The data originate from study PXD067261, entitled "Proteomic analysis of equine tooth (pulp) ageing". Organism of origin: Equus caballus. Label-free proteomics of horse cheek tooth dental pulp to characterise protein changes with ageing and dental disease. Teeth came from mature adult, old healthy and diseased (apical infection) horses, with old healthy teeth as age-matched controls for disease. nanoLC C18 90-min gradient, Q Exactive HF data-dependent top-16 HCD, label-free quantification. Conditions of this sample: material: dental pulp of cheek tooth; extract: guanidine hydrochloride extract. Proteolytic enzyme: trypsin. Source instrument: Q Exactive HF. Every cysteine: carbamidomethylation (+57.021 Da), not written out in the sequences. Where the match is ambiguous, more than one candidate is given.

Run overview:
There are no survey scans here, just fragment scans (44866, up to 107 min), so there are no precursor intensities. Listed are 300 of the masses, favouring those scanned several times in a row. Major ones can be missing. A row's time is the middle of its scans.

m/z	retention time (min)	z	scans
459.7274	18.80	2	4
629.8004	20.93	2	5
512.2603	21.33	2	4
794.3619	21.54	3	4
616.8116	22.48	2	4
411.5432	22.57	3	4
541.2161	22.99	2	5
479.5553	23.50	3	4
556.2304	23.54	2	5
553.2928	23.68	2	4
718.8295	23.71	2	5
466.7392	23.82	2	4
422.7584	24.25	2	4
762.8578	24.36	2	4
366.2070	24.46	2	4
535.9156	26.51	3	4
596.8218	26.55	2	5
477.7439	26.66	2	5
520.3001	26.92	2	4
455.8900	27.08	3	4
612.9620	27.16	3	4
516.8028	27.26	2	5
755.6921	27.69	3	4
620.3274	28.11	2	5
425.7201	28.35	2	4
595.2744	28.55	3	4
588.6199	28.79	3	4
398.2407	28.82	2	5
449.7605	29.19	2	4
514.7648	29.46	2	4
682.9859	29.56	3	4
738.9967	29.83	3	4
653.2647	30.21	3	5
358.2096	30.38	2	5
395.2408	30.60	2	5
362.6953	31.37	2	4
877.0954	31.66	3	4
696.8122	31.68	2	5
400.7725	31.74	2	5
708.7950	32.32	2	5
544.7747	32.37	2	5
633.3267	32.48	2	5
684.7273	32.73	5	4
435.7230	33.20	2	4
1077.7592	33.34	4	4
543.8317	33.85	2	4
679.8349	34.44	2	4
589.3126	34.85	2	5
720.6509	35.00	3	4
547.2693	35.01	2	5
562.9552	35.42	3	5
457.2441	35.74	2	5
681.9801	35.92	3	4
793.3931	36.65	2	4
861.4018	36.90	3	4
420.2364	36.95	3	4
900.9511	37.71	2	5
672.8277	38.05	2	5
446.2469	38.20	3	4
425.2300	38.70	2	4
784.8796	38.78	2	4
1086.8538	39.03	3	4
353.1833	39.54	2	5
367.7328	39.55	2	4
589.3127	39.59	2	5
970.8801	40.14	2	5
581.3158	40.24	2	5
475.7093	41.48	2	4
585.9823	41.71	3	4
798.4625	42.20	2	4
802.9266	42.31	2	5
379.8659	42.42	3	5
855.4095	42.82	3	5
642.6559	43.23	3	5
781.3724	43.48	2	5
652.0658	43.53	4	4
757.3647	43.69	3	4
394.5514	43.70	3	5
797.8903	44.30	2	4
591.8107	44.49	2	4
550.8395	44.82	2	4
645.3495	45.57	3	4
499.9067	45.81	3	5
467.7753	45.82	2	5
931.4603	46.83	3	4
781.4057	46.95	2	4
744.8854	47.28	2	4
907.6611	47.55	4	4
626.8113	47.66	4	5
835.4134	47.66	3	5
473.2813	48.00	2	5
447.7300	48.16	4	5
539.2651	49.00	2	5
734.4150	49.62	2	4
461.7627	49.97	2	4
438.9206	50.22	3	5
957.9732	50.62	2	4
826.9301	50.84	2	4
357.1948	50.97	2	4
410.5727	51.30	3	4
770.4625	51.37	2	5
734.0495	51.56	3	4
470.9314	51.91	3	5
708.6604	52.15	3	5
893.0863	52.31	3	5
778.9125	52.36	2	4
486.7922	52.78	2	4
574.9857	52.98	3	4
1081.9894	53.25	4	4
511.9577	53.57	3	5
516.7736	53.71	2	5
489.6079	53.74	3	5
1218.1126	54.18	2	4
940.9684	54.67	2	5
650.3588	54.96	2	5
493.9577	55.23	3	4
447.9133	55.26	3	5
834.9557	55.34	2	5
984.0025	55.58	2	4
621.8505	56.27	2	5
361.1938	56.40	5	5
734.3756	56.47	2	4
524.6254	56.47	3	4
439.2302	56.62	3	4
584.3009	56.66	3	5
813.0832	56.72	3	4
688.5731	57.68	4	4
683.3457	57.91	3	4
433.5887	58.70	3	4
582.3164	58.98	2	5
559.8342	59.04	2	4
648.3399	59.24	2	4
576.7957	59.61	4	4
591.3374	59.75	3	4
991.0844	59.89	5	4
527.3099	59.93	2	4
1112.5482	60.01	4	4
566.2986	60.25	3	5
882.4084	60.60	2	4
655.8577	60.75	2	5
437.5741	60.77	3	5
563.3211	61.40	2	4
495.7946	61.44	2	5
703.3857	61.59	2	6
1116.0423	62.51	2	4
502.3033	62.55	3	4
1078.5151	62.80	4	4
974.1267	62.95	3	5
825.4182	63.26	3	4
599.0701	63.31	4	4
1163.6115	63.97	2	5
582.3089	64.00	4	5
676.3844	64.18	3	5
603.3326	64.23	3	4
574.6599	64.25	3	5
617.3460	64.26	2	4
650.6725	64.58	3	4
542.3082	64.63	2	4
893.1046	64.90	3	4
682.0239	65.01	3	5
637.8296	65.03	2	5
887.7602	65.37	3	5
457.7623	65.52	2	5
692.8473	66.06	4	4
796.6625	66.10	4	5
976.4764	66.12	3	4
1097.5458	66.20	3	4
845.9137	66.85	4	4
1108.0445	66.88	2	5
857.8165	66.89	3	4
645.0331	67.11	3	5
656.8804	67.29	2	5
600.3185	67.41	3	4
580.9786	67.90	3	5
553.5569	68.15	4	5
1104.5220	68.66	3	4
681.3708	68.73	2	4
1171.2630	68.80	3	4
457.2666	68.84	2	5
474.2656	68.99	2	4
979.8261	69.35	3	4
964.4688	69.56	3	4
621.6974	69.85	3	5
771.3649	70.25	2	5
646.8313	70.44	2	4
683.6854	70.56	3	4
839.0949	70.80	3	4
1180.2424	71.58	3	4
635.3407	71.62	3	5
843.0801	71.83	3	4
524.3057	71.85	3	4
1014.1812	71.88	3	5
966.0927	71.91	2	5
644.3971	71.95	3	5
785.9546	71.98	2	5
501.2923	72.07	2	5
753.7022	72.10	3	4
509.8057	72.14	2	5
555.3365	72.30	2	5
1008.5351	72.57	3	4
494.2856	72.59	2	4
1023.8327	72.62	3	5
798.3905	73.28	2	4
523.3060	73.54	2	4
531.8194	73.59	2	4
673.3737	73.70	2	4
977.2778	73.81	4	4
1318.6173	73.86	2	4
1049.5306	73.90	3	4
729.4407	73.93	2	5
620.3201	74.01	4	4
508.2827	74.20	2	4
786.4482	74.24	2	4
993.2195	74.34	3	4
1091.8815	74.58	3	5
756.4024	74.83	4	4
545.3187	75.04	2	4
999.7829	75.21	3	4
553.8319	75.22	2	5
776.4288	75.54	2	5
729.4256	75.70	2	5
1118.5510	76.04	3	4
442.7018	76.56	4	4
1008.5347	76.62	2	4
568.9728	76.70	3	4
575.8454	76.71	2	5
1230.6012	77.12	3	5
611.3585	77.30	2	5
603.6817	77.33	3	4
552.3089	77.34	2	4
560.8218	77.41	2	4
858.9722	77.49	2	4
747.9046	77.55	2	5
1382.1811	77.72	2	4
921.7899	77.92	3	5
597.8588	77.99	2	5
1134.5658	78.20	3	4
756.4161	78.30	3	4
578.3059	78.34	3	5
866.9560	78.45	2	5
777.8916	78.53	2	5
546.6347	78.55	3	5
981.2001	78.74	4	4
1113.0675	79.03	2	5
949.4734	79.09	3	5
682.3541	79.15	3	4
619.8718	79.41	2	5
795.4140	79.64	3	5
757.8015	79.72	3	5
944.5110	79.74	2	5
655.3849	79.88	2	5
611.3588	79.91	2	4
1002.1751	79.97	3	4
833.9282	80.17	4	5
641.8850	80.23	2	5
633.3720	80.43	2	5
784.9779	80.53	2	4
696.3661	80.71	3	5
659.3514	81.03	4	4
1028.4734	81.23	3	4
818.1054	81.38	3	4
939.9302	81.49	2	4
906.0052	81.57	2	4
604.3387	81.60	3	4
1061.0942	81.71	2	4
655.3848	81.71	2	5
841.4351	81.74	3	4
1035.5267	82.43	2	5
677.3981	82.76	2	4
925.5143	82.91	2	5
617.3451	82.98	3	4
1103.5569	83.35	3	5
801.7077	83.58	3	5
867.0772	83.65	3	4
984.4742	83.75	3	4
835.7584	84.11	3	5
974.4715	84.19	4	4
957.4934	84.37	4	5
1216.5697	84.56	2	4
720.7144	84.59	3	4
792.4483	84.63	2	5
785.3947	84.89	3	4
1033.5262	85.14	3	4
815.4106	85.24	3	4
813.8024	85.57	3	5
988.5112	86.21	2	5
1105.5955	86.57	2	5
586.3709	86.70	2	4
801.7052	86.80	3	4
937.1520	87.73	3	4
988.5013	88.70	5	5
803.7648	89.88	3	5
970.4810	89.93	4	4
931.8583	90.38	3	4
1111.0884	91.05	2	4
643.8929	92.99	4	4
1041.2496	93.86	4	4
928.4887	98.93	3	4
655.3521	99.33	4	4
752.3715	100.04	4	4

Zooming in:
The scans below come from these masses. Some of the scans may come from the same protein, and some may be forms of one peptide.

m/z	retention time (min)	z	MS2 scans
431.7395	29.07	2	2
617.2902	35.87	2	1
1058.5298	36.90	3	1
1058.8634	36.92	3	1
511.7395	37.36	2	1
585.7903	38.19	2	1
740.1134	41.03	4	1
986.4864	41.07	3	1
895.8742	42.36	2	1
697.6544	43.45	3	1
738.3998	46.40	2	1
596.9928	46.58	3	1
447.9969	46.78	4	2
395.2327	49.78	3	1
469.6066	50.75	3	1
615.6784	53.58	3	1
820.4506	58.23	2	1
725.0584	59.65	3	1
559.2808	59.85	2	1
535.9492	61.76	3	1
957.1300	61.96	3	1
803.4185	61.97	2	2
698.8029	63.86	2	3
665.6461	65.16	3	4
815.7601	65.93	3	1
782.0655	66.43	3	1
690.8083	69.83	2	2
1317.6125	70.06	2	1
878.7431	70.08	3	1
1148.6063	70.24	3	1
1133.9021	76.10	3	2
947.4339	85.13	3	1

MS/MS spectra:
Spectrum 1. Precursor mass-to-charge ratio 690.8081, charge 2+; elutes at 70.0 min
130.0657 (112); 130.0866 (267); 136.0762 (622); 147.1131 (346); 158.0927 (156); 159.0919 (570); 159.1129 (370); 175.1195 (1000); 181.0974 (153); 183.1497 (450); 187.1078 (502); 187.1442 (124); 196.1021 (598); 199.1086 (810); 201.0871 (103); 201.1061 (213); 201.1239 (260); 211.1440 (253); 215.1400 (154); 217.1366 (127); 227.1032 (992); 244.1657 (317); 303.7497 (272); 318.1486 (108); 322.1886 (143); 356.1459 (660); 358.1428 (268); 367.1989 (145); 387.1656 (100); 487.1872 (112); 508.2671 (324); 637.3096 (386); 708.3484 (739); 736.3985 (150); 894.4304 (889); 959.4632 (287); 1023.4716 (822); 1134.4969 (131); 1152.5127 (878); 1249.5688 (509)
Ion assignments: 175.12 [y1 +R], 322.19 [y2 +F], 508.27 [y3 +W], 637.31 [y4 +E], 708.35 [y5 +A], 894.43 [y6 +W], 1023.47 [y7 +E], 1152.51 [y8 +E], 1249.57 [y9 +P], 358.14 [b3 +MPE], 487.19 [b4 +E], 158.09 [y1-NH3], 1134.50 [y8-H2O], 201.11 [a2], 199.11 [internal PE-CO], 201.09 [internal AE], 227.10 [internal PE], 356.15 [internal PEE], 387.17 [internal EWA], 159.09 [immonium W]
Call: MPEEWAEWFR
Conf.: confident, 99%

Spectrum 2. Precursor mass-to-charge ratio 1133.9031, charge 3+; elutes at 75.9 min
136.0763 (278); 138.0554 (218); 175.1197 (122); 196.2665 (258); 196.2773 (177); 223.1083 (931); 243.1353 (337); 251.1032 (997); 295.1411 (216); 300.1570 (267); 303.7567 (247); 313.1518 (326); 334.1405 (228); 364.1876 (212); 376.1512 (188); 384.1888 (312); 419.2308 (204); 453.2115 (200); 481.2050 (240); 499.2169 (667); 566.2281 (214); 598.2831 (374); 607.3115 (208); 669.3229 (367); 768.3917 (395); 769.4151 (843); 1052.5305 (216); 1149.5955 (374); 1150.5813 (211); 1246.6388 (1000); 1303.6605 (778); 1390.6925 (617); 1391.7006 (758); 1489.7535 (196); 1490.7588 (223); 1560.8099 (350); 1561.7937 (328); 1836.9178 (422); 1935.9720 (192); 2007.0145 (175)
Ion assignments: 175.12 [y1 +R], 769.42 [y6], 1052.53 [y9 +PAD], 1149.60 [y10 +P], 1246.64 [y11 +P], 1303.66 [y12 +G], 1390.69 [y13 +S], 1489.75 [y14 +V], 1560.81 [y15 +A], 1836.92 [y17 +FE], 1935.97 [y18 +V], 2007.01 [y19 +A], 251.10 [b2 +SY], 364.19 [b3 +I], 223.11 [a2], 243.14 [internal IE], 295.14 [internal PSQ-H2O], 300.16 [internal IEG], 313.15 [internal PSQ], 334.14 [internal EGF], 384.19 [internal PSQA], 499.22 [internal PSQAD], 598.28 [internal PSQADV], 136.08 [immonium Y], 1391.70 [y13 M+1], 1490.76 [y14 M+1]
Call: SYIEGFVPSQADVAVFEAVSGPPPADLCHALR
Conf.: fairly confident, 90%

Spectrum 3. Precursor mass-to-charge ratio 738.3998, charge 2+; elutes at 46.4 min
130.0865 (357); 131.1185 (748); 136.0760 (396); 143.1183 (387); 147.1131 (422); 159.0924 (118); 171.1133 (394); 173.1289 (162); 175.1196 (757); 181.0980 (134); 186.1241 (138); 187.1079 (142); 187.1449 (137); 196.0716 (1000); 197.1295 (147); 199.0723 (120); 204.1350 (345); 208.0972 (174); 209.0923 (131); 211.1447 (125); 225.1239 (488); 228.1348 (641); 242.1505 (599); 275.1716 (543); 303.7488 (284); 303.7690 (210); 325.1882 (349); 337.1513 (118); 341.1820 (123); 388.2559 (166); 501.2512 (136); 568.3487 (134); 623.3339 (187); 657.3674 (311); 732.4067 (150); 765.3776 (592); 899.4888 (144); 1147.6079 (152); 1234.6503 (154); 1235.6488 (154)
Ion assignments: 147.11 [y1 +K], 204.14 [y2 +G], 275.17 [y3 +A], 388.26 [y4 +I], 732.41 [y7 +CAL], 1147.61 [y12], 1234.65 [y13 +S], 242.15 [b2 +LQ], 130.09 [y1-NH3], 186.12 [y2-H2O], 187.11 [y2-NH3], 225.12 [b2-NH3], 1235.65 [y13 M+1]
Call: LQSGTTGVCALIAGK
Conf.: confident, 99%

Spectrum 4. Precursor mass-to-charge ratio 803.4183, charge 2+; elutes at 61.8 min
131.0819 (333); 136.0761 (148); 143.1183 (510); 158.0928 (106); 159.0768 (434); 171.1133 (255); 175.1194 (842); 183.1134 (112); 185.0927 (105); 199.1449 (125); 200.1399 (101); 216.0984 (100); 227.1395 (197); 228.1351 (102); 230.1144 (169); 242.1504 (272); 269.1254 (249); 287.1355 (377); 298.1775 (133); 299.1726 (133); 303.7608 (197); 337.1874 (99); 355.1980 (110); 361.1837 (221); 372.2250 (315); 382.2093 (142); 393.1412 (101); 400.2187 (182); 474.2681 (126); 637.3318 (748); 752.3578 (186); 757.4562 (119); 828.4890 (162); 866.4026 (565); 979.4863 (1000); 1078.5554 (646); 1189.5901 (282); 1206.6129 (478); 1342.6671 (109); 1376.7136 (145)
Ion assignments: 175.12 [y1 +R], 361.18 [y3 +AD], 474.27 [y4 +L], 637.33 [y5 +Y], 752.36 [y6 +D], 866.40 [y7 +N], 979.49 [y8 +L], 1078.56 [y9 +V], 1206.61 [y10 +Q], 1376.71 [y12 +GL], 159.08 [b2 +SA], 230.11 [b3 +A], 287.14 [b4 +G], 400.22 [b5 +L], 158.09 [y1-NH3], 1189.59 [y10-NH3], 269.13 [b4-H2O], 382.21 [b5-H2O], 131.08 [a2], 372.23 [a5], 143.12 [internal GL-CO], 171.11 [internal GL], 200.14 [internal QV-CO], 228.14 [internal QV], 242.15 [internal LQ], 299.17 [internal GLQ], 393.14 [internal NDY], 136.08 [immonium Y]
Call: SAAGLQVLNDYLADR
Conf.: confident, 99%

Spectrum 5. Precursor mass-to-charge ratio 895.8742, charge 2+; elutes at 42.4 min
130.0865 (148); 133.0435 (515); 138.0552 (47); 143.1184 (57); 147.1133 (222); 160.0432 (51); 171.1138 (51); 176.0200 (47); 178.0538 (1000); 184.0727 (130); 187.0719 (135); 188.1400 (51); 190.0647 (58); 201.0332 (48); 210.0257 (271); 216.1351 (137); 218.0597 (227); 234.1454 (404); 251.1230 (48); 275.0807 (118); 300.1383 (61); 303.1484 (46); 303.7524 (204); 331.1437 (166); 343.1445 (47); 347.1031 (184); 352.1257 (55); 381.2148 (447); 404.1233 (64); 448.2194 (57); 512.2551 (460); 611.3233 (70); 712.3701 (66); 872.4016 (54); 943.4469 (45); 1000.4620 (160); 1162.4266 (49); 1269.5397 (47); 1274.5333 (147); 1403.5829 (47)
Ion assignments: 147.11 [y1 +K], 234.15 [y2 +S], 381.21 [y3 +F], 512.26 [y4 +M], 611.32 [y5 +V], 712.37 [y6 +T], 872.40 [y7 +C], 943.45 [y8 +A], 1000.46 [y9 +G], 1274.53 [y12 +GGC], 1403.58 [y13 +E], 171.11 [b2 +LG], 331.14 [b3 +C], 130.09 [y1-NH3], 216.14 [y2-H2O], 143.12 [a2], 303.15 [a3], 187.07 [internal GE], 190.06 [internal GC-CO], 218.06 [internal GC], 275.08 [internal GCG], 347.10 [internal CGE], 404.12 [internal GCGE], 133.04 [immonium C(cam)]
Call: LGCGEGGCGACTVMFSK
Conf.: confident, 99%

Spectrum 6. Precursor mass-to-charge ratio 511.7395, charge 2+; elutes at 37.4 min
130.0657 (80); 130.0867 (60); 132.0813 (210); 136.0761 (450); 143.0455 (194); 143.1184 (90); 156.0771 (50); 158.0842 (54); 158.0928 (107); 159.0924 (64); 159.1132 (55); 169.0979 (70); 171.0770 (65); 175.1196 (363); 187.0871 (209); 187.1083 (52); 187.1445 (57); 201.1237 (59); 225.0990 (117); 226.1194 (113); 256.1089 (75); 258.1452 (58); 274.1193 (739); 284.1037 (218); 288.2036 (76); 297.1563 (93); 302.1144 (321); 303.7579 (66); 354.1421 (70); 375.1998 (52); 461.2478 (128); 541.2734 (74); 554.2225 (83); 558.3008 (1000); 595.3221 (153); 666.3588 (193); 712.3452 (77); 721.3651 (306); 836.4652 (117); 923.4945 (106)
Ion assignments: 175.12 [y1 +R], 461.25 [y4 +AQS], 558.30 [y5 +P], 721.37 [y6 +Y], 302.11 [b2 +DW], 158.09 [y1-NH3], 541.27 [y5-NH3], 284.10 [b2-H2O], 274.12 [a2], 169.10 [internal PA], 297.16 [internal PAQ], 136.08 [immonium Y], 159.09 [immonium W]
Call: DWYPAQSR
Conf.: confident, 99%

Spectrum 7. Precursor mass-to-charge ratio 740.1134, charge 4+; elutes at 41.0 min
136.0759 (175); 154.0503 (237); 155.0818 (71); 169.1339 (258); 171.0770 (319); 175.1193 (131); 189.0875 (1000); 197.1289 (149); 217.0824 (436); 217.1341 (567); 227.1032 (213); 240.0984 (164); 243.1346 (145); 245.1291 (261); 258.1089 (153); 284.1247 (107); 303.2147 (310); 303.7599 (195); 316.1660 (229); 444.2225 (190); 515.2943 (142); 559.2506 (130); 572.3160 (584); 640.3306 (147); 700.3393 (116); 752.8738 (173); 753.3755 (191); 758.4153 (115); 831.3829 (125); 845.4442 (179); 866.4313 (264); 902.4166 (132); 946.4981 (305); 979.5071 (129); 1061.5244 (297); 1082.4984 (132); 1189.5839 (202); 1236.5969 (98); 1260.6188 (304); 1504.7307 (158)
Ion assignments: 303.21 [y2 +RK], 515.29 [y4 +PD], 572.32 [y5 +G], 758.42 [y7 +SV], 845.44 [y8 +S], 946.50 [y9 +T], 1061.52 [y10 +D], 1189.58 [y11 +Q], 1260.62 [y12 +A], 1504.73 [y14 +PF], 752.87 [y14++], 217.08 [b2 +SE], 1082.50 [b10], 189.09 [a2], 155.08 [internal GP], 169.13 [internal PV-CO], 197.13 [internal PV], 217.13 [internal PF-CO], 227.10 [internal EP], 240.10 [internal EQ-H2O], 243.13 [internal EL], 245.13 [internal PF], 258.11 [internal EQ], 284.12 [internal EGP], 316.17 [internal PFA], 444.22 [internal QPFA], 559.25 [internal PFAQD], 640.33 [internal PVKEEG], 753.38 [y14++ M+1]
Call: SEPVKEEGPELEQPFAQDTSSVGPDRK as its M+1 isotope
Conf.: fairly confident, 90%

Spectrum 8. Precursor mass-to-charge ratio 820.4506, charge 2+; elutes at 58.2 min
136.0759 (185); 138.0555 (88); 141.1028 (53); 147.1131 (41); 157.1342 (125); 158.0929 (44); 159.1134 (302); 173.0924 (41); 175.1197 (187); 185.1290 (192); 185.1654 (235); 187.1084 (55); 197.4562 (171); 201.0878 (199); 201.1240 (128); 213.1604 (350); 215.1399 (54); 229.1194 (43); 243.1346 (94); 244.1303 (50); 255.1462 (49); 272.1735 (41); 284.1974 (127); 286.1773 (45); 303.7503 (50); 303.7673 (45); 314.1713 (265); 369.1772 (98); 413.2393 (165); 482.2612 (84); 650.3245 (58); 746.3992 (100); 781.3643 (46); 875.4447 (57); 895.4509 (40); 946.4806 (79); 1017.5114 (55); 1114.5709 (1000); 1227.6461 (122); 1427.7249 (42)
Ion assignments: 175.12 [y1 +R], 746.40 [y6], 875.44 [y7 +E], 946.48 [y8 +A], 1017.51 [y9 +A], 1114.57 [y10 +P], 1227.65 [y11 +L], 1427.72 [y13 +AE], 213.16 [b2 +VL], 284.20 [b3 +A], 413.24 [b4 +E], 158.09 [y1-NH3], 185.17 [a2], 157.13 [internal LA-CO], 173.09 [internal AE-CO], 185.13 [internal LA], 201.09 [internal AE], 215.14 [internal EL-CO], 243.13 [internal EL], 314.17 [internal LAE], 369.18 [internal PAAE], 482.26 [internal PAAEL]
Call: VLAELPAAELVQACR
Conf.: confident, 99%

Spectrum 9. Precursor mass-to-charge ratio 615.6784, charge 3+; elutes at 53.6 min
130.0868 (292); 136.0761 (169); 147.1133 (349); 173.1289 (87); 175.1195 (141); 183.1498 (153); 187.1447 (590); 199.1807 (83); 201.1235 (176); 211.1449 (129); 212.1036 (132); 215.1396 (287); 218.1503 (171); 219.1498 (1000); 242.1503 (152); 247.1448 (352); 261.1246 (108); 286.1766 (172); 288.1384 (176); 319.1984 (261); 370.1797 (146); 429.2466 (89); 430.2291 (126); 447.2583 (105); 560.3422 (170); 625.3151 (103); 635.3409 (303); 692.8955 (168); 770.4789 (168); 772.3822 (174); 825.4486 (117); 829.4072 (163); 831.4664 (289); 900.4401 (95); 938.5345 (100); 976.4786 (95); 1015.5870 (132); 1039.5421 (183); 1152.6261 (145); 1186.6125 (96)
Ion assignments: 147.11 [y1 +K], 218.15 [y2 +A], 319.20 [y3 +T], 447.26 [y4 +Q], 560.34 [y5 +I], 770.48 [y7 +PL], 692.90 [y12++], 247.14 [b2 +VF], 130.09 [y1-NH3], 201.12 [y2-NH3], 429.25 [y4-H2O], 430.23 [y4-NH3], 219.15 [a2], 183.15 [internal PL-CO], 211.14 [internal PL], 242.15 [internal IQ]
Call: VFVDIRDTEPLIQTAK
Conf.: confident, 99%

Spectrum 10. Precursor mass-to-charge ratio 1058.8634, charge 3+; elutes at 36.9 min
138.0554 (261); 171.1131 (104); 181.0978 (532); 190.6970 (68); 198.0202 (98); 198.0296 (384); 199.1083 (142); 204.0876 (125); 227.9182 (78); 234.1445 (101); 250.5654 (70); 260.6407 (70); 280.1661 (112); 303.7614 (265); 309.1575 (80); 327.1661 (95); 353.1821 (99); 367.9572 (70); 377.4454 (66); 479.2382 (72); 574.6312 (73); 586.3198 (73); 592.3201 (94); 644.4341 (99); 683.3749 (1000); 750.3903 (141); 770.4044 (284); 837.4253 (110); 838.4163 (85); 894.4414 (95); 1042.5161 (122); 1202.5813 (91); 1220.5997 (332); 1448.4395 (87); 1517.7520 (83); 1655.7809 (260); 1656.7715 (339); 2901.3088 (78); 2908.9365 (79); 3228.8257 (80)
Ion assignments: 234.14 [y2 +SK], 586.32 [y6], 683.37 [y7 +P], 770.40 [y8 +S], 1042.52 [y11 +GSQ], 1655.78 [y17], 479.24 [b4], 592.32 [b5 +L], 750.39 [b7 +SA], 837.43 [b8 +S], 894.44 [b9 +G], 1220.60 [b12 +PTQ], 1202.58 [b12-H2O], 171.11 [internal PT-CO], 181.10 [internal PT-H2O], 199.11 [internal PT], 309.16 [internal PTQ-H2O], 327.17 [internal PTQ], 353.18 [internal PGPT], 1656.77 [y17 M+1]
Call: VQNHLSASGPTQPTVPSSVNEGSQSPPGPTSK as its M+2 isotope
Conf.: fairly confident, 90%

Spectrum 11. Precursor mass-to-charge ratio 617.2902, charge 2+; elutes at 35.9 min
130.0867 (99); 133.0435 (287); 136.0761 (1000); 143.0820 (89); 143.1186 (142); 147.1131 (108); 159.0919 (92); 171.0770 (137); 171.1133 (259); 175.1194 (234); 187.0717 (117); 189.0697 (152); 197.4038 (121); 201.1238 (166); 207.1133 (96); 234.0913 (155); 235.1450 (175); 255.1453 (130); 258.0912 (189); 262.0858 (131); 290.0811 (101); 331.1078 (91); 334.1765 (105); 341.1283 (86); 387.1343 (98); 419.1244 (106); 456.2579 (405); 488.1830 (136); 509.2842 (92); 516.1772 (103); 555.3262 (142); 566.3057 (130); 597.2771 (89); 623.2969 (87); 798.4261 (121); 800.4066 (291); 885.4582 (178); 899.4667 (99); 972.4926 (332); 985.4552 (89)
Ion assignments: 175.12 [y1 +R], 456.26 [y4 +PSP], 555.33 [y5 +V], 798.43 [y7 +GW], 885.46 [y8 +S], 972.49 [y9 +S], 262.09 [b2 +CT], 255.15 [y2-NH3], 331.11 [b3-H2O], 133.04 [a1], 234.09 [a2], 159.09 [immonium W]
Call: CTSSGWVPSPR
Conf.: confident, 99%
Likely co-fragmented peptide: VAYVSFGPHAGK, charge 2, m/z 616.83; its peaks: 147.11 [y1], 171.11 [b2], 334.18 [b3], 509.28 [y5], 566.31 [y6], 800.41 [y8]

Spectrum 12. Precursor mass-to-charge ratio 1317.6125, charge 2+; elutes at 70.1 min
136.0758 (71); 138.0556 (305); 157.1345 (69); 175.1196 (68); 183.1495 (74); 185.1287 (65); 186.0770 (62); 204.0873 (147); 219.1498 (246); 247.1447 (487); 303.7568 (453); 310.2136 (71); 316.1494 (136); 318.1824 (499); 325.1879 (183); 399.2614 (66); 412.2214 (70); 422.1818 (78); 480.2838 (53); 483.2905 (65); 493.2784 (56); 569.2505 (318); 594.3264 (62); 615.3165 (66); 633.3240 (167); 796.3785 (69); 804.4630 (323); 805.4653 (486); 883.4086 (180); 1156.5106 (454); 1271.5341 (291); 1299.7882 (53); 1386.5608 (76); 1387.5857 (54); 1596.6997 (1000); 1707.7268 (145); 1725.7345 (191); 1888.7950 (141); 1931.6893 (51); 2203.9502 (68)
Ion assignments: 175.12 [y1 +R], 422.18 [y3 +CS], 569.25 [y4 +F], 796.38 [y6 +QV], 883.41 [y7 +S], 1156.51 [y10 +GSE], 1271.53 [y11 +D], 1386.56 [y12 +D], 1596.70 [y14 +PI], 1725.73 [y15 +E], 1888.80 [y16 +Y], 2203.95 [y19 +SDL], 247.14 [b2 +FV], 318.18 [b3 +A], 633.32 [b6 +ISD], 1707.73 [y15-H2O], 615.32 [b6-H2O], 219.15 [a2], 157.13 [internal AI-CO], 185.13 [internal AI], 316.15 [internal ISD], 136.08 [immonium Y]
Call: FVAISDLYEPIDDGSESQVFCSR
Conf.: confident, 99%

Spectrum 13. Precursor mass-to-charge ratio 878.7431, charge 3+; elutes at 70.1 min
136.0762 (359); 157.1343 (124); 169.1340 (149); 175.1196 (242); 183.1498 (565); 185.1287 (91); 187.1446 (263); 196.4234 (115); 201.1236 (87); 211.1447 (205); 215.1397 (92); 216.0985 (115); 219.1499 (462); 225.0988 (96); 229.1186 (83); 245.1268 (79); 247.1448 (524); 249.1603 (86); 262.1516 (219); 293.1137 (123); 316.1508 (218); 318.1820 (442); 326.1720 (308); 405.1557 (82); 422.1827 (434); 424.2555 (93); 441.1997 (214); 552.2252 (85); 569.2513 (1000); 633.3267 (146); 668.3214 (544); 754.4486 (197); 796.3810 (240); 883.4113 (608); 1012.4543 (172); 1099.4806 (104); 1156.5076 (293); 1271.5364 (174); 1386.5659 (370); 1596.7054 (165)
Same neutral mass as scan 12, at another charge and at about the same time. Shared peaks include scan 12's y3, y4, y6, y7, y10, y11, y12 and y14.
Ion assignments: 175.12 [y1 +R], 262.15 [y2 +S], 422.18 [y3 +C], 569.25 [y4 +F], 668.32 [y5 +V], 796.38 [y6 +Q], 883.41 [y7 +S], 1012.45 [y8 +E], 1099.48 [y9 +S], 1156.51 [y10 +G], 1271.54 [y11 +D], 1386.57 [y12 +D], 1596.71 [y14 +PI], 247.14 [b2 +FV], 318.18 [b3 +A], 633.33 [b6 +ISD], 245.13 [y2-NH3], 405.16 [y3-NH3], 552.23 [y4-NH3], 219.15 [a2], 157.13 [internal AI-CO], 183.15 [internal PI-CO], 185.13 [internal AI], 201.12 [internal IS], 211.14 [internal PI], 216.10 [internal SQ], 229.12 [internal DL], 293.11 [internal YE], 316.15 [internal ISD], 326.17 [internal PID], 441.20 [internal PIDD], 136.08 [immonium Y]
Call: FVAISDLYEPIDDGSESQVFCSR
Conf.: confident, 99%

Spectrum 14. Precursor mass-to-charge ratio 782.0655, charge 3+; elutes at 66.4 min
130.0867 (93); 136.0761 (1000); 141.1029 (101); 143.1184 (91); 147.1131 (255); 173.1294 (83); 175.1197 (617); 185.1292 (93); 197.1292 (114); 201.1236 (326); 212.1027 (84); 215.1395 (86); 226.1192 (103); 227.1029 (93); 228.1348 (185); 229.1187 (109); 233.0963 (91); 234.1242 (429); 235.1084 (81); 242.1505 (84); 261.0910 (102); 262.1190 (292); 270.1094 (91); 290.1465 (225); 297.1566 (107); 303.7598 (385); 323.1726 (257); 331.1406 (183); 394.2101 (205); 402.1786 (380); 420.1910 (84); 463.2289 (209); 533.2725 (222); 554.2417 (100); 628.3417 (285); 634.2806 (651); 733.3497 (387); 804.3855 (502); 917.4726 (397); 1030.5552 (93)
Ion assignments: 175.12 [y1 +R], 290.15 [y2 +D], 634.28 [y6], 733.35 [y7 +V], 804.39 [y8 +A], 917.47 [y9 +L], 1030.56 [y10 +I], 262.12 [b2 +NF], 420.19 [b4 +SA], 533.27 [b5 +I], 331.14 [b3-H2O], 402.18 [b4-H2O], 628.34 [b6-H2O], 234.12 [a2], 185.13 [internal AI], 212.10 [internal NP], 226.12 [internal PQ], 228.13 [internal IN], 235.11 [internal FS], 297.16 [internal PQA], 323.17 [internal PPQ], 394.21 [internal PPQA], 554.24 [internal PPQAC]
Call: NFSAIINPPQACILAVGASEDR as its M+1 isotope
Conf.: leaning, 80%
Runners-up: NFSAIIN(+0.98)PPQACILAVGASEDR, doubtful, 5%

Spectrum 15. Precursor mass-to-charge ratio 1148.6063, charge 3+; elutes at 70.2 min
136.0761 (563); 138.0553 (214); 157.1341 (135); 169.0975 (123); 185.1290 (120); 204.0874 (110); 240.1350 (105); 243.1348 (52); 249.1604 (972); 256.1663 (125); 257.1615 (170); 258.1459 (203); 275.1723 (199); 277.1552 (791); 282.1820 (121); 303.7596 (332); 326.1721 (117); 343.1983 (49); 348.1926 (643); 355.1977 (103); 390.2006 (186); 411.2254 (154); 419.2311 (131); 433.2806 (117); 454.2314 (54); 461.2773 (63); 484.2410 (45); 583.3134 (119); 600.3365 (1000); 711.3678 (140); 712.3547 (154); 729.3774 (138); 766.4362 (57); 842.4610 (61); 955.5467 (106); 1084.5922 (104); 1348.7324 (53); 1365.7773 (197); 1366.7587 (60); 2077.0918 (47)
Ion assignments: 275.17 [y2 +QK], 390.20 [y3 +D], 600.34 [y5 +PI], 729.38 [y6 +E], 842.46 [y7 +L], 955.55 [y8 +L], 1084.59 [y9 +E], 1365.78 [y12 +PAL], 277.16 [b2 +YI], 348.19 [b3 +A], 461.28 [b4 +I], 257.16 [y2-H2O], 258.15 [y2-NH3], 583.31 [y5-NH3], 711.37 [y6-H2O], 712.35 [y6-NH3], 1348.73 [y12-NH3], 249.16 [a2], 433.28 [a4], 157.13 [internal IA-CO], 169.10 [internal PA], 185.13 [internal IA], 243.13 [internal LE], 256.17 [internal AIA], 282.18 [internal PAL], 326.17 [internal VEP], 343.20 [internal AIAS], 355.20 [internal PEK], 411.23 [internal EPAL], 454.23 [internal PIDQ], 484.24 [internal EPEK], 136.08 [immonium Y]
Call: YIAIASTTVETSEPEKEVEPALELLEPIDQK as its M+1 isotope
Conf.: fairly confident, 90%

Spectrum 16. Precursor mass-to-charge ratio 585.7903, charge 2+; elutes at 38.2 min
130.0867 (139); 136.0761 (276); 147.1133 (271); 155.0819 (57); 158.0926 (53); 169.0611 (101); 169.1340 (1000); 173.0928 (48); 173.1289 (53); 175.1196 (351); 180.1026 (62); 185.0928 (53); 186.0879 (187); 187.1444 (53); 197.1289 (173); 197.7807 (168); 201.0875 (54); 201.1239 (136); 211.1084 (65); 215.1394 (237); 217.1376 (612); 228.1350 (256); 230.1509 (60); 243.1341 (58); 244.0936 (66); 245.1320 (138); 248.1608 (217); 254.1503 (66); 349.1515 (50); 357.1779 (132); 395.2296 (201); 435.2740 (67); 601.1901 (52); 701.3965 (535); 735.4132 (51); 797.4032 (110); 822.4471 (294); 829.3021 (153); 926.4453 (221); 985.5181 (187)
Ion assignments: 147.11 [y1 +K], 248.16 [y2 +T], 395.23 [y3 +F], 797.40 [y7], 926.45 [y8 +E], 245.13 [b2 +LM], 130.09 [y1-NH3], 230.15 [y2-H2O], 217.14 [a2]
Call: LMEATTEFTK
Conf.: confident, 99%

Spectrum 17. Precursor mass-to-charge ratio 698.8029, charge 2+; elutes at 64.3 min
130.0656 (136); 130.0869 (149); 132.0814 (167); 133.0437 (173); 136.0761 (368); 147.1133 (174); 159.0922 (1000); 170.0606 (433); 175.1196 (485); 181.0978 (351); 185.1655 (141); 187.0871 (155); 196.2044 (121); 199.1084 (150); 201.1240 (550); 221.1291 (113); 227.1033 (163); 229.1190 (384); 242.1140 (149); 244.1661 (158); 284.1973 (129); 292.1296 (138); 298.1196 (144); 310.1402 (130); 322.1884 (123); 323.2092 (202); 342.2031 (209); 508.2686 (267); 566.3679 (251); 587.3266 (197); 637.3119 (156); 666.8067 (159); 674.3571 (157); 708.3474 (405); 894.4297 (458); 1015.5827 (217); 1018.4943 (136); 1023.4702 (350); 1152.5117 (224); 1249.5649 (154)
Compared with scan 1, the neutral mass is about 15.99 Da heavier. Shared peaks include that scan's y2, y3, y4, y5, y6, y7, y8 and y9.
Ion assignments: 175.12 [y1 +R], 322.19 [y2 +F], 508.27 [y3 +W], 637.31 [y4 +E], 708.35 [y5 +A], 894.43 [y6 +W], 1023.47 [y7 +E], 1152.51 [y8 +E], 1249.56 [y9 +P], 181.10 [b2-CH4SO], 310.14 [b3-CH4SO], 666.81 [prec-CH4SO++], 159.09 [immonium W]
Call: M(+15.99)PEEWAEWFR
Conf.: confident, 99%

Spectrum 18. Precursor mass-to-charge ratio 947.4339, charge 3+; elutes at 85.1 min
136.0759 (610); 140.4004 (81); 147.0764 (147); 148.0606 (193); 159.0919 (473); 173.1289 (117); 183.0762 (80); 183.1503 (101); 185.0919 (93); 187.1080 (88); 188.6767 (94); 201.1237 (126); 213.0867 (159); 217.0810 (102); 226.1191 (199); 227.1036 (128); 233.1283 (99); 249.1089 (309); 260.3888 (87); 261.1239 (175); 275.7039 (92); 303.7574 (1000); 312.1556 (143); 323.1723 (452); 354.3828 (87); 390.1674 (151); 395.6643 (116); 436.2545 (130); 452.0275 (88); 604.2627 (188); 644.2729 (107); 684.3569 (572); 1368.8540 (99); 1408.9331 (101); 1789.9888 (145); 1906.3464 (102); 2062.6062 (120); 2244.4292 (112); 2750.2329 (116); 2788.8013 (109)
Ion assignments: 148.06 [y1 +E], 249.11 [y2 +T], 684.36 [y6], 217.08 [b2 +SE], 312.16 [internal PDV], 323.17 [internal PPQ], 436.25 [internal PPQI], 604.26 [internal PDVYE], 136.08 [immonium Y], 159.09 [immonium W]
Call: SEYDSLLPDVYEWPESASSPPQITE as its M+1 isotope
Conf.: tentative, 60%

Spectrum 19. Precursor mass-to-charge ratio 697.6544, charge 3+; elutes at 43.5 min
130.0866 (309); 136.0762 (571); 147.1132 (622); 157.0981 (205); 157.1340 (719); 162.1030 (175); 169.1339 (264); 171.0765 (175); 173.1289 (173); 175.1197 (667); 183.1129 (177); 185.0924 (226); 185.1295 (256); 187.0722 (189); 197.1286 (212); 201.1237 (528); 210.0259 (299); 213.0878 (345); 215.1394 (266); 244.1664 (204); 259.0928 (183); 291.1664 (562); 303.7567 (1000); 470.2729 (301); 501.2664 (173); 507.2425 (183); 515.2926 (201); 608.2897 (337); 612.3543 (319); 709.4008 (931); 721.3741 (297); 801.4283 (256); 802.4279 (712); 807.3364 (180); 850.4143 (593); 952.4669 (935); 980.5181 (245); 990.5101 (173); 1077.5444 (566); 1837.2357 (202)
Ion assignments: 147.11 [y1 +K], 291.17 [y3 +GS], 507.24 [y5 +SE], 608.29 [y6 +T], 721.37 [y7 +I], 850.41 [y8 +E], 185.13 [b2 +AI], 130.09 [y1-NH3], 157.13 [a2]
Call: AIEDEGGNPDEIEITSEGSK as its M+1 isotope
Conf.: fairly confident, 90%

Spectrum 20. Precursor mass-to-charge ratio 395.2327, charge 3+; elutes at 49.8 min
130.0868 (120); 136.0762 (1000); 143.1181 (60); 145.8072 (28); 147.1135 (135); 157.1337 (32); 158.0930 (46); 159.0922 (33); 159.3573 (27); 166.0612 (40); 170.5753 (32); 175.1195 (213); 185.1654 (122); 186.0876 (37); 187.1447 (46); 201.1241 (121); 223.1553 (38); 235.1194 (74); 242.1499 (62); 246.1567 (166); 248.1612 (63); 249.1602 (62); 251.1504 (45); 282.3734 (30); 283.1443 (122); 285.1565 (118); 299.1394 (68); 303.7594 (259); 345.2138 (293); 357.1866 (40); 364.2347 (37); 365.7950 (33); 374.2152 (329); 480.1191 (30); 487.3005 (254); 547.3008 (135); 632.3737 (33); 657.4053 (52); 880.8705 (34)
Ion assignments: 175.12 [y1 +R], 246.16 [y2 +A], 374.22 [y3 +Q], 487.30 [y4 +L], 657.41 [y6 +GL], 285.16 [b3 +VGQ], 158.09 [y1-NH3], 357.19 [y3-NH3]
Call: VGQLEGLLQAR
Conf.: confident, 99%

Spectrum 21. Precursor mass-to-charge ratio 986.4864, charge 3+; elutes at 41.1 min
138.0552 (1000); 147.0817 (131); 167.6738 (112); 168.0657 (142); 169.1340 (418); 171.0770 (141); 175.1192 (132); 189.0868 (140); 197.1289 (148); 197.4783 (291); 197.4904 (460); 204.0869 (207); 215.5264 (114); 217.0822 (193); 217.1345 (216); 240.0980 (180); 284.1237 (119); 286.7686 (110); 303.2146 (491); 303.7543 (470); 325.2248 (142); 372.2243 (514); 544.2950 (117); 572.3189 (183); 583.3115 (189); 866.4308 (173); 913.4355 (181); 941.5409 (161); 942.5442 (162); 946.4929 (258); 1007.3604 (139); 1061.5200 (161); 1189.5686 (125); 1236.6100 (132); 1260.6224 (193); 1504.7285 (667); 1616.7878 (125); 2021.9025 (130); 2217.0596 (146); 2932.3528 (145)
Ion assignments: 303.21 [y2 +RK], 572.32 [y5 +GPD], 946.49 [y9], 1061.52 [y10 +D], 1189.57 [y11 +Q], 1260.62 [y12 +A], 1504.73 [y14 +PF], 217.08 [b2 +SE], 189.09 [a2], 284.12 [internal EGP], 325.22 [internal PVK], 583.31 [internal PVKEE]
Call: SEPVKEEGPELEQPFAQDTSSVGPDRK as its M+1 isotope
Conf.: fairly confident, 90%

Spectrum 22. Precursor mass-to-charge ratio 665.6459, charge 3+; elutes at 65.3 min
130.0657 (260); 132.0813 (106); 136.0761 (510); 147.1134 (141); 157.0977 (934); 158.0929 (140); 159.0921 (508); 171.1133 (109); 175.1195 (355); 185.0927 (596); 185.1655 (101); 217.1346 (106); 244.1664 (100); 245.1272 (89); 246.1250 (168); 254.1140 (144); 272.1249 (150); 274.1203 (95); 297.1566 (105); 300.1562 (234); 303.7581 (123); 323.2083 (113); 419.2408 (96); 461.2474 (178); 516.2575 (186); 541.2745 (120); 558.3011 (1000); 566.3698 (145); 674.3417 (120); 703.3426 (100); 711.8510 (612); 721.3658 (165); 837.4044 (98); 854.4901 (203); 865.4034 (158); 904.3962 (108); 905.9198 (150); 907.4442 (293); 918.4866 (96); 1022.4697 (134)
Compared with scan 6, this peptide measures about 972.45 Da heavier. Shared peaks include scan 6's y1, y4, y5 and y6.
Ion assignments: 175.12 [y1 +R], 461.25 [y4 +AQS], 558.30 [y5 +P], 721.37 [y6 +Y], 907.44 [y7 +W], 1022.47 [y8 +D], 711.85 [y11++ +PFR], 905.92 [y14++ +SWD], 185.09 [b2 +SP], 272.12 [b3 +S], 158.09 [y1-NH3], 245.13 [y2-NH3], 541.27 [y5-NH3], 254.11 [b3-H2O], 157.10 [a2], 246.13 [internal SW-CO], 274.12 [internal SW], 297.16 [internal PAQ], 516.26 [internal DPFR], 865.40 [internal PFRDWY], 136.08 [immonium Y], 159.09 [immonium W]
Call: SPSWDPFRDWYPAQSR
Conf.: confident, 99%

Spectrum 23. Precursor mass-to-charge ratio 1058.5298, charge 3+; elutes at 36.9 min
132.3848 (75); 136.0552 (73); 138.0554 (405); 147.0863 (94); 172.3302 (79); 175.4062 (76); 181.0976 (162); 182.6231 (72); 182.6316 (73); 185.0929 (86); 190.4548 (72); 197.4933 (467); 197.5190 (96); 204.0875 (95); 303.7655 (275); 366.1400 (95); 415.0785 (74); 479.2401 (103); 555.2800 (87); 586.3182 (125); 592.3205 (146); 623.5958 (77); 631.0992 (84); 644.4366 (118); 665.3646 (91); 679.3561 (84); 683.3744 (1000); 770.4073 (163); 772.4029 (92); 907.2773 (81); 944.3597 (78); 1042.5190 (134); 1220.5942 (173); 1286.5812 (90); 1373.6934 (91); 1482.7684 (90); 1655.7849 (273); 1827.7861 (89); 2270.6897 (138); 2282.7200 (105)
Ion assignments: 586.32 [y6], 683.37 [y7 +P], 770.41 [y8 +S], 1042.52 [y11 +GSQ], 1655.78 [y17], 479.24 [b4], 592.32 [b5 +L], 679.36 [b6 +S], 1220.59 [b12], 665.36 [y7-H2O]
Call: VQNHLSASGPTQPTVPSSVNEGSQSPPGPTSK as its M+1 isotope
Conf.: fairly confident, 90%

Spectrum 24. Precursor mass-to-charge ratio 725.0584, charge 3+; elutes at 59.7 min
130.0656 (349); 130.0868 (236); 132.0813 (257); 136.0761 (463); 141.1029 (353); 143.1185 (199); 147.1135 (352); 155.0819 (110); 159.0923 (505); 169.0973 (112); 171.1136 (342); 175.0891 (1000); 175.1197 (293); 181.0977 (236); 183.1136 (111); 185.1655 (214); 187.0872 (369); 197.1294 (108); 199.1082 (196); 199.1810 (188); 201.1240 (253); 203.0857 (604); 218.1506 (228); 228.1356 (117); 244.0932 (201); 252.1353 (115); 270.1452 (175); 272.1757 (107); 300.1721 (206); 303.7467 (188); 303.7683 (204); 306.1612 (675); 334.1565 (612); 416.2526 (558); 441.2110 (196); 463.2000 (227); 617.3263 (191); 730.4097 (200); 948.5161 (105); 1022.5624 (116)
Ion assignments: 147.11 [y1 +K], 218.15 [y2 +A], 416.25 [y4 +PT], 617.33 [y6 +SN], 730.41 [y7 +L], 948.52 [y9 +FA], 203.09 [b2 +AM], 130.09 [y1-NH3], 201.12 [y2-NH3], 175.09 [a2], 252.14 [internal PTA-H2O], 270.15 [internal PTA]
Call: AMADINERPIIFALSNPTAK as its M+1 isotope
Conf.: fairly confident, 90%

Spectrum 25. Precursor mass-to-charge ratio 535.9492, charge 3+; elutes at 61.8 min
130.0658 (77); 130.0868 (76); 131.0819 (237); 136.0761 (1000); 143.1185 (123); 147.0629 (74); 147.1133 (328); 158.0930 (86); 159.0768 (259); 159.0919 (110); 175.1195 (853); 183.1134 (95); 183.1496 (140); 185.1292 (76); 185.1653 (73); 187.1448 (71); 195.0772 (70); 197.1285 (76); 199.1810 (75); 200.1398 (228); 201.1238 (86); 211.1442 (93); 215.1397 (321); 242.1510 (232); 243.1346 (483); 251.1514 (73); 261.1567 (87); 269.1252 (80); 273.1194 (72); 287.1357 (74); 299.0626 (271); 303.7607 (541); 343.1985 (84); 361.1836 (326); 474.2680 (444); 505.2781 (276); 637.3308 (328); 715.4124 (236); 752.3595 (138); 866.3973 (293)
Same neutral mass as scan 4, in a different charge state and at about the same time. Recurring here: that scan's b2, b4, y1, y3, y4, y5, y6 and y7.
Ion assignments: 175.12 [y1 +R], 361.18 [y3 +AD], 474.27 [y4 +L], 637.33 [y5 +Y], 752.36 [y6 +D], 866.40 [y7 +N], 159.08 [b2 +SA], 287.14 [b4 +AG], 158.09 [y1-NH3], 273.12 [y2-NH3], 269.13 [b4-H2O], 131.08 [a2], 185.13 [internal LA], 242.15 [internal LQ], 136.08 [immonium Y]
Call: SAAGLQVLNDYLADR
Conf.: confident, 99%

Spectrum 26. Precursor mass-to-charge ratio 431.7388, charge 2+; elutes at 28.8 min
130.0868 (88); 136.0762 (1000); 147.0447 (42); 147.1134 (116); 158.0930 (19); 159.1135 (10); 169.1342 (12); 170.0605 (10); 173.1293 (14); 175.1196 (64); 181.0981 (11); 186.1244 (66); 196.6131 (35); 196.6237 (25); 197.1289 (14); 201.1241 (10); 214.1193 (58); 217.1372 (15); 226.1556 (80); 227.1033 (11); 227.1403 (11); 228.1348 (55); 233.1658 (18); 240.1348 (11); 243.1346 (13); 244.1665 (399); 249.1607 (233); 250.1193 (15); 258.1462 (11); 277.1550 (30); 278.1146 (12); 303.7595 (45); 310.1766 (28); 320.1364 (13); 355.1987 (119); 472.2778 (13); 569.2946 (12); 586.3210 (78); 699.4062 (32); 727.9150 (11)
Ion assignments: 147.11 [y1 +K], 244.17 [y2 +P], 472.28 [y4 +VE], 586.32 [y5 +N], 699.41 [y6 +L], 277.16 [b2 +YL], 130.09 [y1-NH3], 226.16 [y2-H2O], 227.14 [y2-NH3], 355.20 [y3-H2O], 569.29 [y5-NH3], 249.16 [a2], 186.12 [internal NV-CO], 214.12 [internal NV], 227.10 [internal EP], 228.13 [internal LN], 136.08 [immonium Y]
Call: YLNVEPK
Conf.: confident, 99%

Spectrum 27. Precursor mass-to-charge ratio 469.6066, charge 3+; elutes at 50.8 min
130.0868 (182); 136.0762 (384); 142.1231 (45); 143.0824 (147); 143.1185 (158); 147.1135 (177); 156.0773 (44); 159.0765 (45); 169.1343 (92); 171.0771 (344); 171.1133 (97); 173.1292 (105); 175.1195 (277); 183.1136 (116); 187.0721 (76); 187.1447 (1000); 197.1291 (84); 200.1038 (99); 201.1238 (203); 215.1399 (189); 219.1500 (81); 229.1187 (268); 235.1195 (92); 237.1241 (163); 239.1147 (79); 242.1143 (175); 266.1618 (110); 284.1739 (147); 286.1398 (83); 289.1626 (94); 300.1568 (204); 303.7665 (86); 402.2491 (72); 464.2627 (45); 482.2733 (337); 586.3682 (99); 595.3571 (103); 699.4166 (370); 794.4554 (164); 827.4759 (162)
Ion assignments: 147.11 [y1 +K], 284.17 [y2 +H], 482.27 [y4 +PT], 595.36 [y5 +L], 794.46 [y7 +AQ], 215.14 [b2 +TL], 130.09 [y1-NH3], 266.16 [y2-H2O], 464.26 [y4-H2O], 197.13 [b2-H2O], 187.14 [a2], 286.14 [internal DAV], 300.16 [internal LDA]
Call: TLLDAVAQLPTHK
Conf.: confident, 99%

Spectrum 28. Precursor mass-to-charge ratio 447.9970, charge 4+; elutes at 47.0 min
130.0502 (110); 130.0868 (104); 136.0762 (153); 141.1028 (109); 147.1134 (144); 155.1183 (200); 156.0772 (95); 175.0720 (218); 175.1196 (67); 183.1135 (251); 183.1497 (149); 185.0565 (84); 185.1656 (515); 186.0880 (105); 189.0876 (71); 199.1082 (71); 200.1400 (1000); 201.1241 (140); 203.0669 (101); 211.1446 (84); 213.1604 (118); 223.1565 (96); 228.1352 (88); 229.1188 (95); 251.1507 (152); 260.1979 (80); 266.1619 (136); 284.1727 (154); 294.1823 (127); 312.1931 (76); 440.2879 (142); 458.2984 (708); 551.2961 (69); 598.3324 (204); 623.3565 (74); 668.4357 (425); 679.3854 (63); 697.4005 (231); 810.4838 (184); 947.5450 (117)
Ion assignments: 147.11 [y1 +K], 284.17 [y2 +H], 598.33 [y6], 697.40 [y7 +V], 810.48 [y8 +L], 947.55 [y9 +H], 623.36 [y12++ +GQL], 213.16 [b2 +VL], 130.09 [y1-NH3], 266.16 [y2-H2O], 679.39 [y7-H2O], 185.17 [a2]
Call: VLDSEGQLHLVGSGLHK
Conf.: confident, 99%

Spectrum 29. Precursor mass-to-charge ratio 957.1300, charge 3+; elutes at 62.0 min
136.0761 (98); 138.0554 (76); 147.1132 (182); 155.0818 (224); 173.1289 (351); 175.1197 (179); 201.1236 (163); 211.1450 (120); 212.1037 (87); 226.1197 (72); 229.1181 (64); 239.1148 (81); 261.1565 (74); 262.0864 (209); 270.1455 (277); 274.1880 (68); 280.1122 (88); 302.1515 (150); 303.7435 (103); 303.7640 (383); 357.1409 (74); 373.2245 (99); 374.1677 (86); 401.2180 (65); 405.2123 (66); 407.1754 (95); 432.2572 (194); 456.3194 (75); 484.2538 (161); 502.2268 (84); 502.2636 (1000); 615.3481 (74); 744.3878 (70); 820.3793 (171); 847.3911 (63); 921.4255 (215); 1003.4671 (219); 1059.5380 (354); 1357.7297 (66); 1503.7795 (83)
Ion assignments: 147.11 [y1 +K], 261.16 [y2 +N], 405.21 [y4 +GS], 502.26 [y5 +P], 615.35 [y6 +I], 1003.47 [y10], 201.12 [b2 +SI], 1059.54 [b10], 484.25 [y5-H2O], 173.13 [a2], 155.08 [internal PG], 211.15 [internal IP], 229.12 [internal ID], 302.15 [internal PGF], 401.22 [internal VPGF], 407.18 [internal FVC]
Call: SIDTSEAQKVPGFVCFVSADDIPGSNK as its M+1 isotope
Conf.: fairly confident, 90%

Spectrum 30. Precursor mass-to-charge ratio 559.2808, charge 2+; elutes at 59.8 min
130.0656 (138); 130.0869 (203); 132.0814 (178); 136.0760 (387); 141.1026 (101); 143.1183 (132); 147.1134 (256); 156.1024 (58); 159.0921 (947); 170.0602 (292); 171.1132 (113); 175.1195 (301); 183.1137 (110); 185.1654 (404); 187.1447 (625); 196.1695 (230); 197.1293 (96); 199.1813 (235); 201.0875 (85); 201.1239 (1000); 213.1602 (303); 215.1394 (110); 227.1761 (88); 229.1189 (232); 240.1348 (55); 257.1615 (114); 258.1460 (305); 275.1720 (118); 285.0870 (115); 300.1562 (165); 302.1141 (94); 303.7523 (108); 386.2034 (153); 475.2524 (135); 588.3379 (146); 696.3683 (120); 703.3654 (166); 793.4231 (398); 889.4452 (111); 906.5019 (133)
Ion assignments: 147.11 [y1 +K], 275.17 [y2 +Q], 475.25 [y4 +AE], 588.34 [y5 +L], 703.37 [y6 +D], 889.45 [y7 +W], 229.12 [b2 +DL], 130.09 [y1-NH3], 257.16 [y2-H2O], 258.15 [y2-NH3], 386.20 [y3-H2O], 201.12 [a2], 201.09 [internal AE], 300.16 [internal DLA], 302.11 [internal WD], 159.09 [immonium W]
Call: DLWDLAEQK
Conf.: confident, 99%

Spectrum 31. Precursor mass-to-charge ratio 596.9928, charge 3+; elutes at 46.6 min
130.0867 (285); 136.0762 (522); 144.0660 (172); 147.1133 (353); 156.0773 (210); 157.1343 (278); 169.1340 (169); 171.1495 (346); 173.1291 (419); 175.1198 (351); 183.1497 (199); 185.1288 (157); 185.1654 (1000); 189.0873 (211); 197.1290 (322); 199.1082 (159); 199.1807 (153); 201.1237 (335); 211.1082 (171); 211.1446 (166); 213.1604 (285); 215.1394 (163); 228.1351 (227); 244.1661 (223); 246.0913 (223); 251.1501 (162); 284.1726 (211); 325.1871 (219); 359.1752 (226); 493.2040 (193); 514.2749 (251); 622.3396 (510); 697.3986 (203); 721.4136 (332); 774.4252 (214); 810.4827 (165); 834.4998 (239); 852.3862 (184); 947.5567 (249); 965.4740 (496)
Same neutral mass as scan 28, at another charge and at about the same time. Recurring here: that scan's b2, y1, y2, y7, y8 and y9.
Ion assignments: 147.11 [y1 +K], 284.17 [y2 +H], 697.40 [y7], 810.48 [y8 +L], 947.56 [y9 +H], 213.16 [b2 +VL], 130.09 [y1-NH3], 185.17 [a2]
Call: VLDSEGQLHLVGSGLHK
Conf.: fairly confident, 90%

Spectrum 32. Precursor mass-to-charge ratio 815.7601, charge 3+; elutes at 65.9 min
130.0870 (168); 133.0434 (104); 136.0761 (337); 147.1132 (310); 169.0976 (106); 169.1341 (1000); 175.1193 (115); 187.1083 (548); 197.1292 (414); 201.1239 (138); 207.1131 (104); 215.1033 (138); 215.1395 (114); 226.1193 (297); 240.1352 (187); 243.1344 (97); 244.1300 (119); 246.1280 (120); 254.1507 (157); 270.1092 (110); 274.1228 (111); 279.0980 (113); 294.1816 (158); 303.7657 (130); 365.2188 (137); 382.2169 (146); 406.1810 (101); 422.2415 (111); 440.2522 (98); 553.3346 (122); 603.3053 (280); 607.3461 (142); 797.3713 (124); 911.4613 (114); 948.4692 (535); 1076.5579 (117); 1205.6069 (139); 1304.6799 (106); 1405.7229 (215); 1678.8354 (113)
Ion assignments: 147.11 [y1 +K], 294.18 [y2 +F], 365.22 [y3 +A], 607.35 [y5 +IE], 948.47 [y8 +PED], 1076.56 [y9 +K], 1205.61 [y10 +E], 603.31 [y10++], 1304.68 [y11 +V], 1405.72 [y12 +T], 1678.84 [y14 +CI], 215.10 [b2 +DV], 130.09 [y1-NH3], 187.11 [a2], 169.13 [internal VP-CO], 197.13 [internal VP], 201.12 [internal TV], 215.14 [internal IT], 226.12 [internal VGS-H2O], 243.13 [internal IE], 244.13 [internal VGS], 246.13 [internal IC-CO], 254.15 [internal PVG], 274.12 [internal IC], 440.25 [internal PVGSV], 553.33 [internal PVGSVI], 133.04 [immonium C(cam)]
Call: DVPVGSVICITVEKPEDIEAFK
Conf.: confident, 99%

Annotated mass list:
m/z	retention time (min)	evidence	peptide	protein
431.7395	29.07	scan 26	YLNVEPK	CFH
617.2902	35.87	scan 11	CTSSGWVPSPR	CFH
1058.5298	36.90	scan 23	VQNHLSASGPTQPTVPSSVNEGSQSPPGPTSK as its M+1 isotope	TGFB1I1
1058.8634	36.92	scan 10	VQNHLSASGPTQPTVPSSVNEGSQSPPGPTSK as its M+2 isotope	TGFB1I1
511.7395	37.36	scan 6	DWYPAQSR	HSPB1
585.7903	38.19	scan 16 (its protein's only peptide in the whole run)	LMEATTEFTK	CCDC90B (rests on one peptide)
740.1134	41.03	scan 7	SEPVKEEGPELEQPFAQDTSSVGPDRK as its M+1 isotope	SAFB
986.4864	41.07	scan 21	SEPVKEEGPELEQPFAQDTSSVGPDRK as its M+1 isotope	SAFB
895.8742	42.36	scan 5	LGCGEGGCGACTVMFSK	Xanthine dehydrogenase/oxidase (A0A3Q2H3V8)
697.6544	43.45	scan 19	AIEDEGGNPDEIEITSEGSK as its M+1 isotope	SAFB
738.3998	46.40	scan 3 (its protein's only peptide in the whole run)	LQSGTTGVCALIAGK	PPM1F (rests on one peptide)
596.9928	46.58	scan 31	VLDSEGQLHLVGSGLHK	EMILIN1
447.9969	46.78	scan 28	VLDSEGQLHLVGSGLHK	EMILIN1
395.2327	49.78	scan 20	VGQLEGLLQAR	EMILIN1
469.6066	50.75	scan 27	TLLDAVAQLPTHK	a variant or close relative of Xanthine dehydrogenase/oxidase (A0A3Q2H3V8)
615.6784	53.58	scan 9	VFVDIRDTEPLIQTAK	CCT5
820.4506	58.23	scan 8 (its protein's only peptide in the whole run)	VLAELPAAELVQACR	FBXO2 (rests on one peptide)
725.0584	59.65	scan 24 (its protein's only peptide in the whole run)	AMADINERPIIFALSNPTAK as its M+1 isotope	ME2 (rests on one peptide)
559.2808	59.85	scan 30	DLWDLAEQK	BLVRA
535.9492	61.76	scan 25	SAAGLQVLNDYLADR	EEF1B2
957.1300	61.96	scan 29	SIDTSEAQKVPGFVCFVSADDIPGSNK as its M+1 isotope	Xanthine dehydrogenase/oxidase (A0A3Q2H3V8)
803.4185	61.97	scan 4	SAAGLQVLNDYLADR	EEF1B2
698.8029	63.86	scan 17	M(+15.99)PEEWAEWFR	HSPB1
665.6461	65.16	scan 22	SPSWDPFRDWYPAQSR	HSPB1
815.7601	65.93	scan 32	DVPVGSVICITVEKPEDIEAFK	DLAT
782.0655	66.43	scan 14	NFSAIINPPQACILAVGASEDR as its M+1 isotope (uncertain)	DLAT
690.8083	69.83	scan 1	MPEEWAEWFR	HSPB1
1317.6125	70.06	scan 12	FVAISDLYEPIDDGSESQVFCSR	GDI1
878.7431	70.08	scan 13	FVAISDLYEPIDDGSESQVFCSR	GDI1
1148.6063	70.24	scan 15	YIAIASTTVETSEPEKEVEPALELLEPIDQK as its M+1 isotope	GDI1
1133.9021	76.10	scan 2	SYIEGFVPSQADVAVFEAVSGPPPADLCHALR	EEF1B2
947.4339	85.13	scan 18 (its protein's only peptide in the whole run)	SEYDSLLPDVYEWPESASSPPQITE as its M+1 isotope (uncertain)	ME2, if the peptide is right (rests on one peptide)

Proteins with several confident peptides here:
- Scans 1, 6, 17 and 22: 3 peptides of Heat shock protein beta-1 (HSPB1, A0A3Q2GTN6). These scans cover residues 13-28 and 39-48 of its 189 residues.
- Scans 2, 4 and 25: 2 peptides of Eukaryotic translation elongation factor 1 beta 2 (EEF1B2, A0A9L0SWR3). These scans cover residues 8-54 of its 82 residues.
- Scans 5, 27 and 29: 3 peptides of Xanthine dehydrogenase/oxidase (LOC100054601, A0A3Q2H3V8) or of its close relatives.
- Scans 7, 19 and 21: 2 peptides of Scaffold attachment factor B (SAFB, F6ZF77). These scans cover residues 175-194 and 338-364 of its 1029 residues.
- Scans 11 and 26: 2 peptides of Complement factor H (CFH, F7E3H8). These scans cover residues 317-327 and 585-591 of its 1192 residues.
- Scans 12, 13 and 15: 2 peptides of Rab GDP dissociation inhibitor (GDI1, A0A3Q2HND7). These scans cover residues 476-529 of its 574 residues.
- Scans 14 and 32: 2 peptides of Acetyltransferase component of pyruvate dehydrogenase complex (DLAT, A0A9L0TBB9). These scans cover residues 156-177 and 591-612 of its 663 residues.
- Scans 20, 28 and 31: 2 peptides of EMILIN-1 (EMILIN1, A0A9L0SFM0). These scans cover residues 510-526 and 573-583 of its 1028 residues.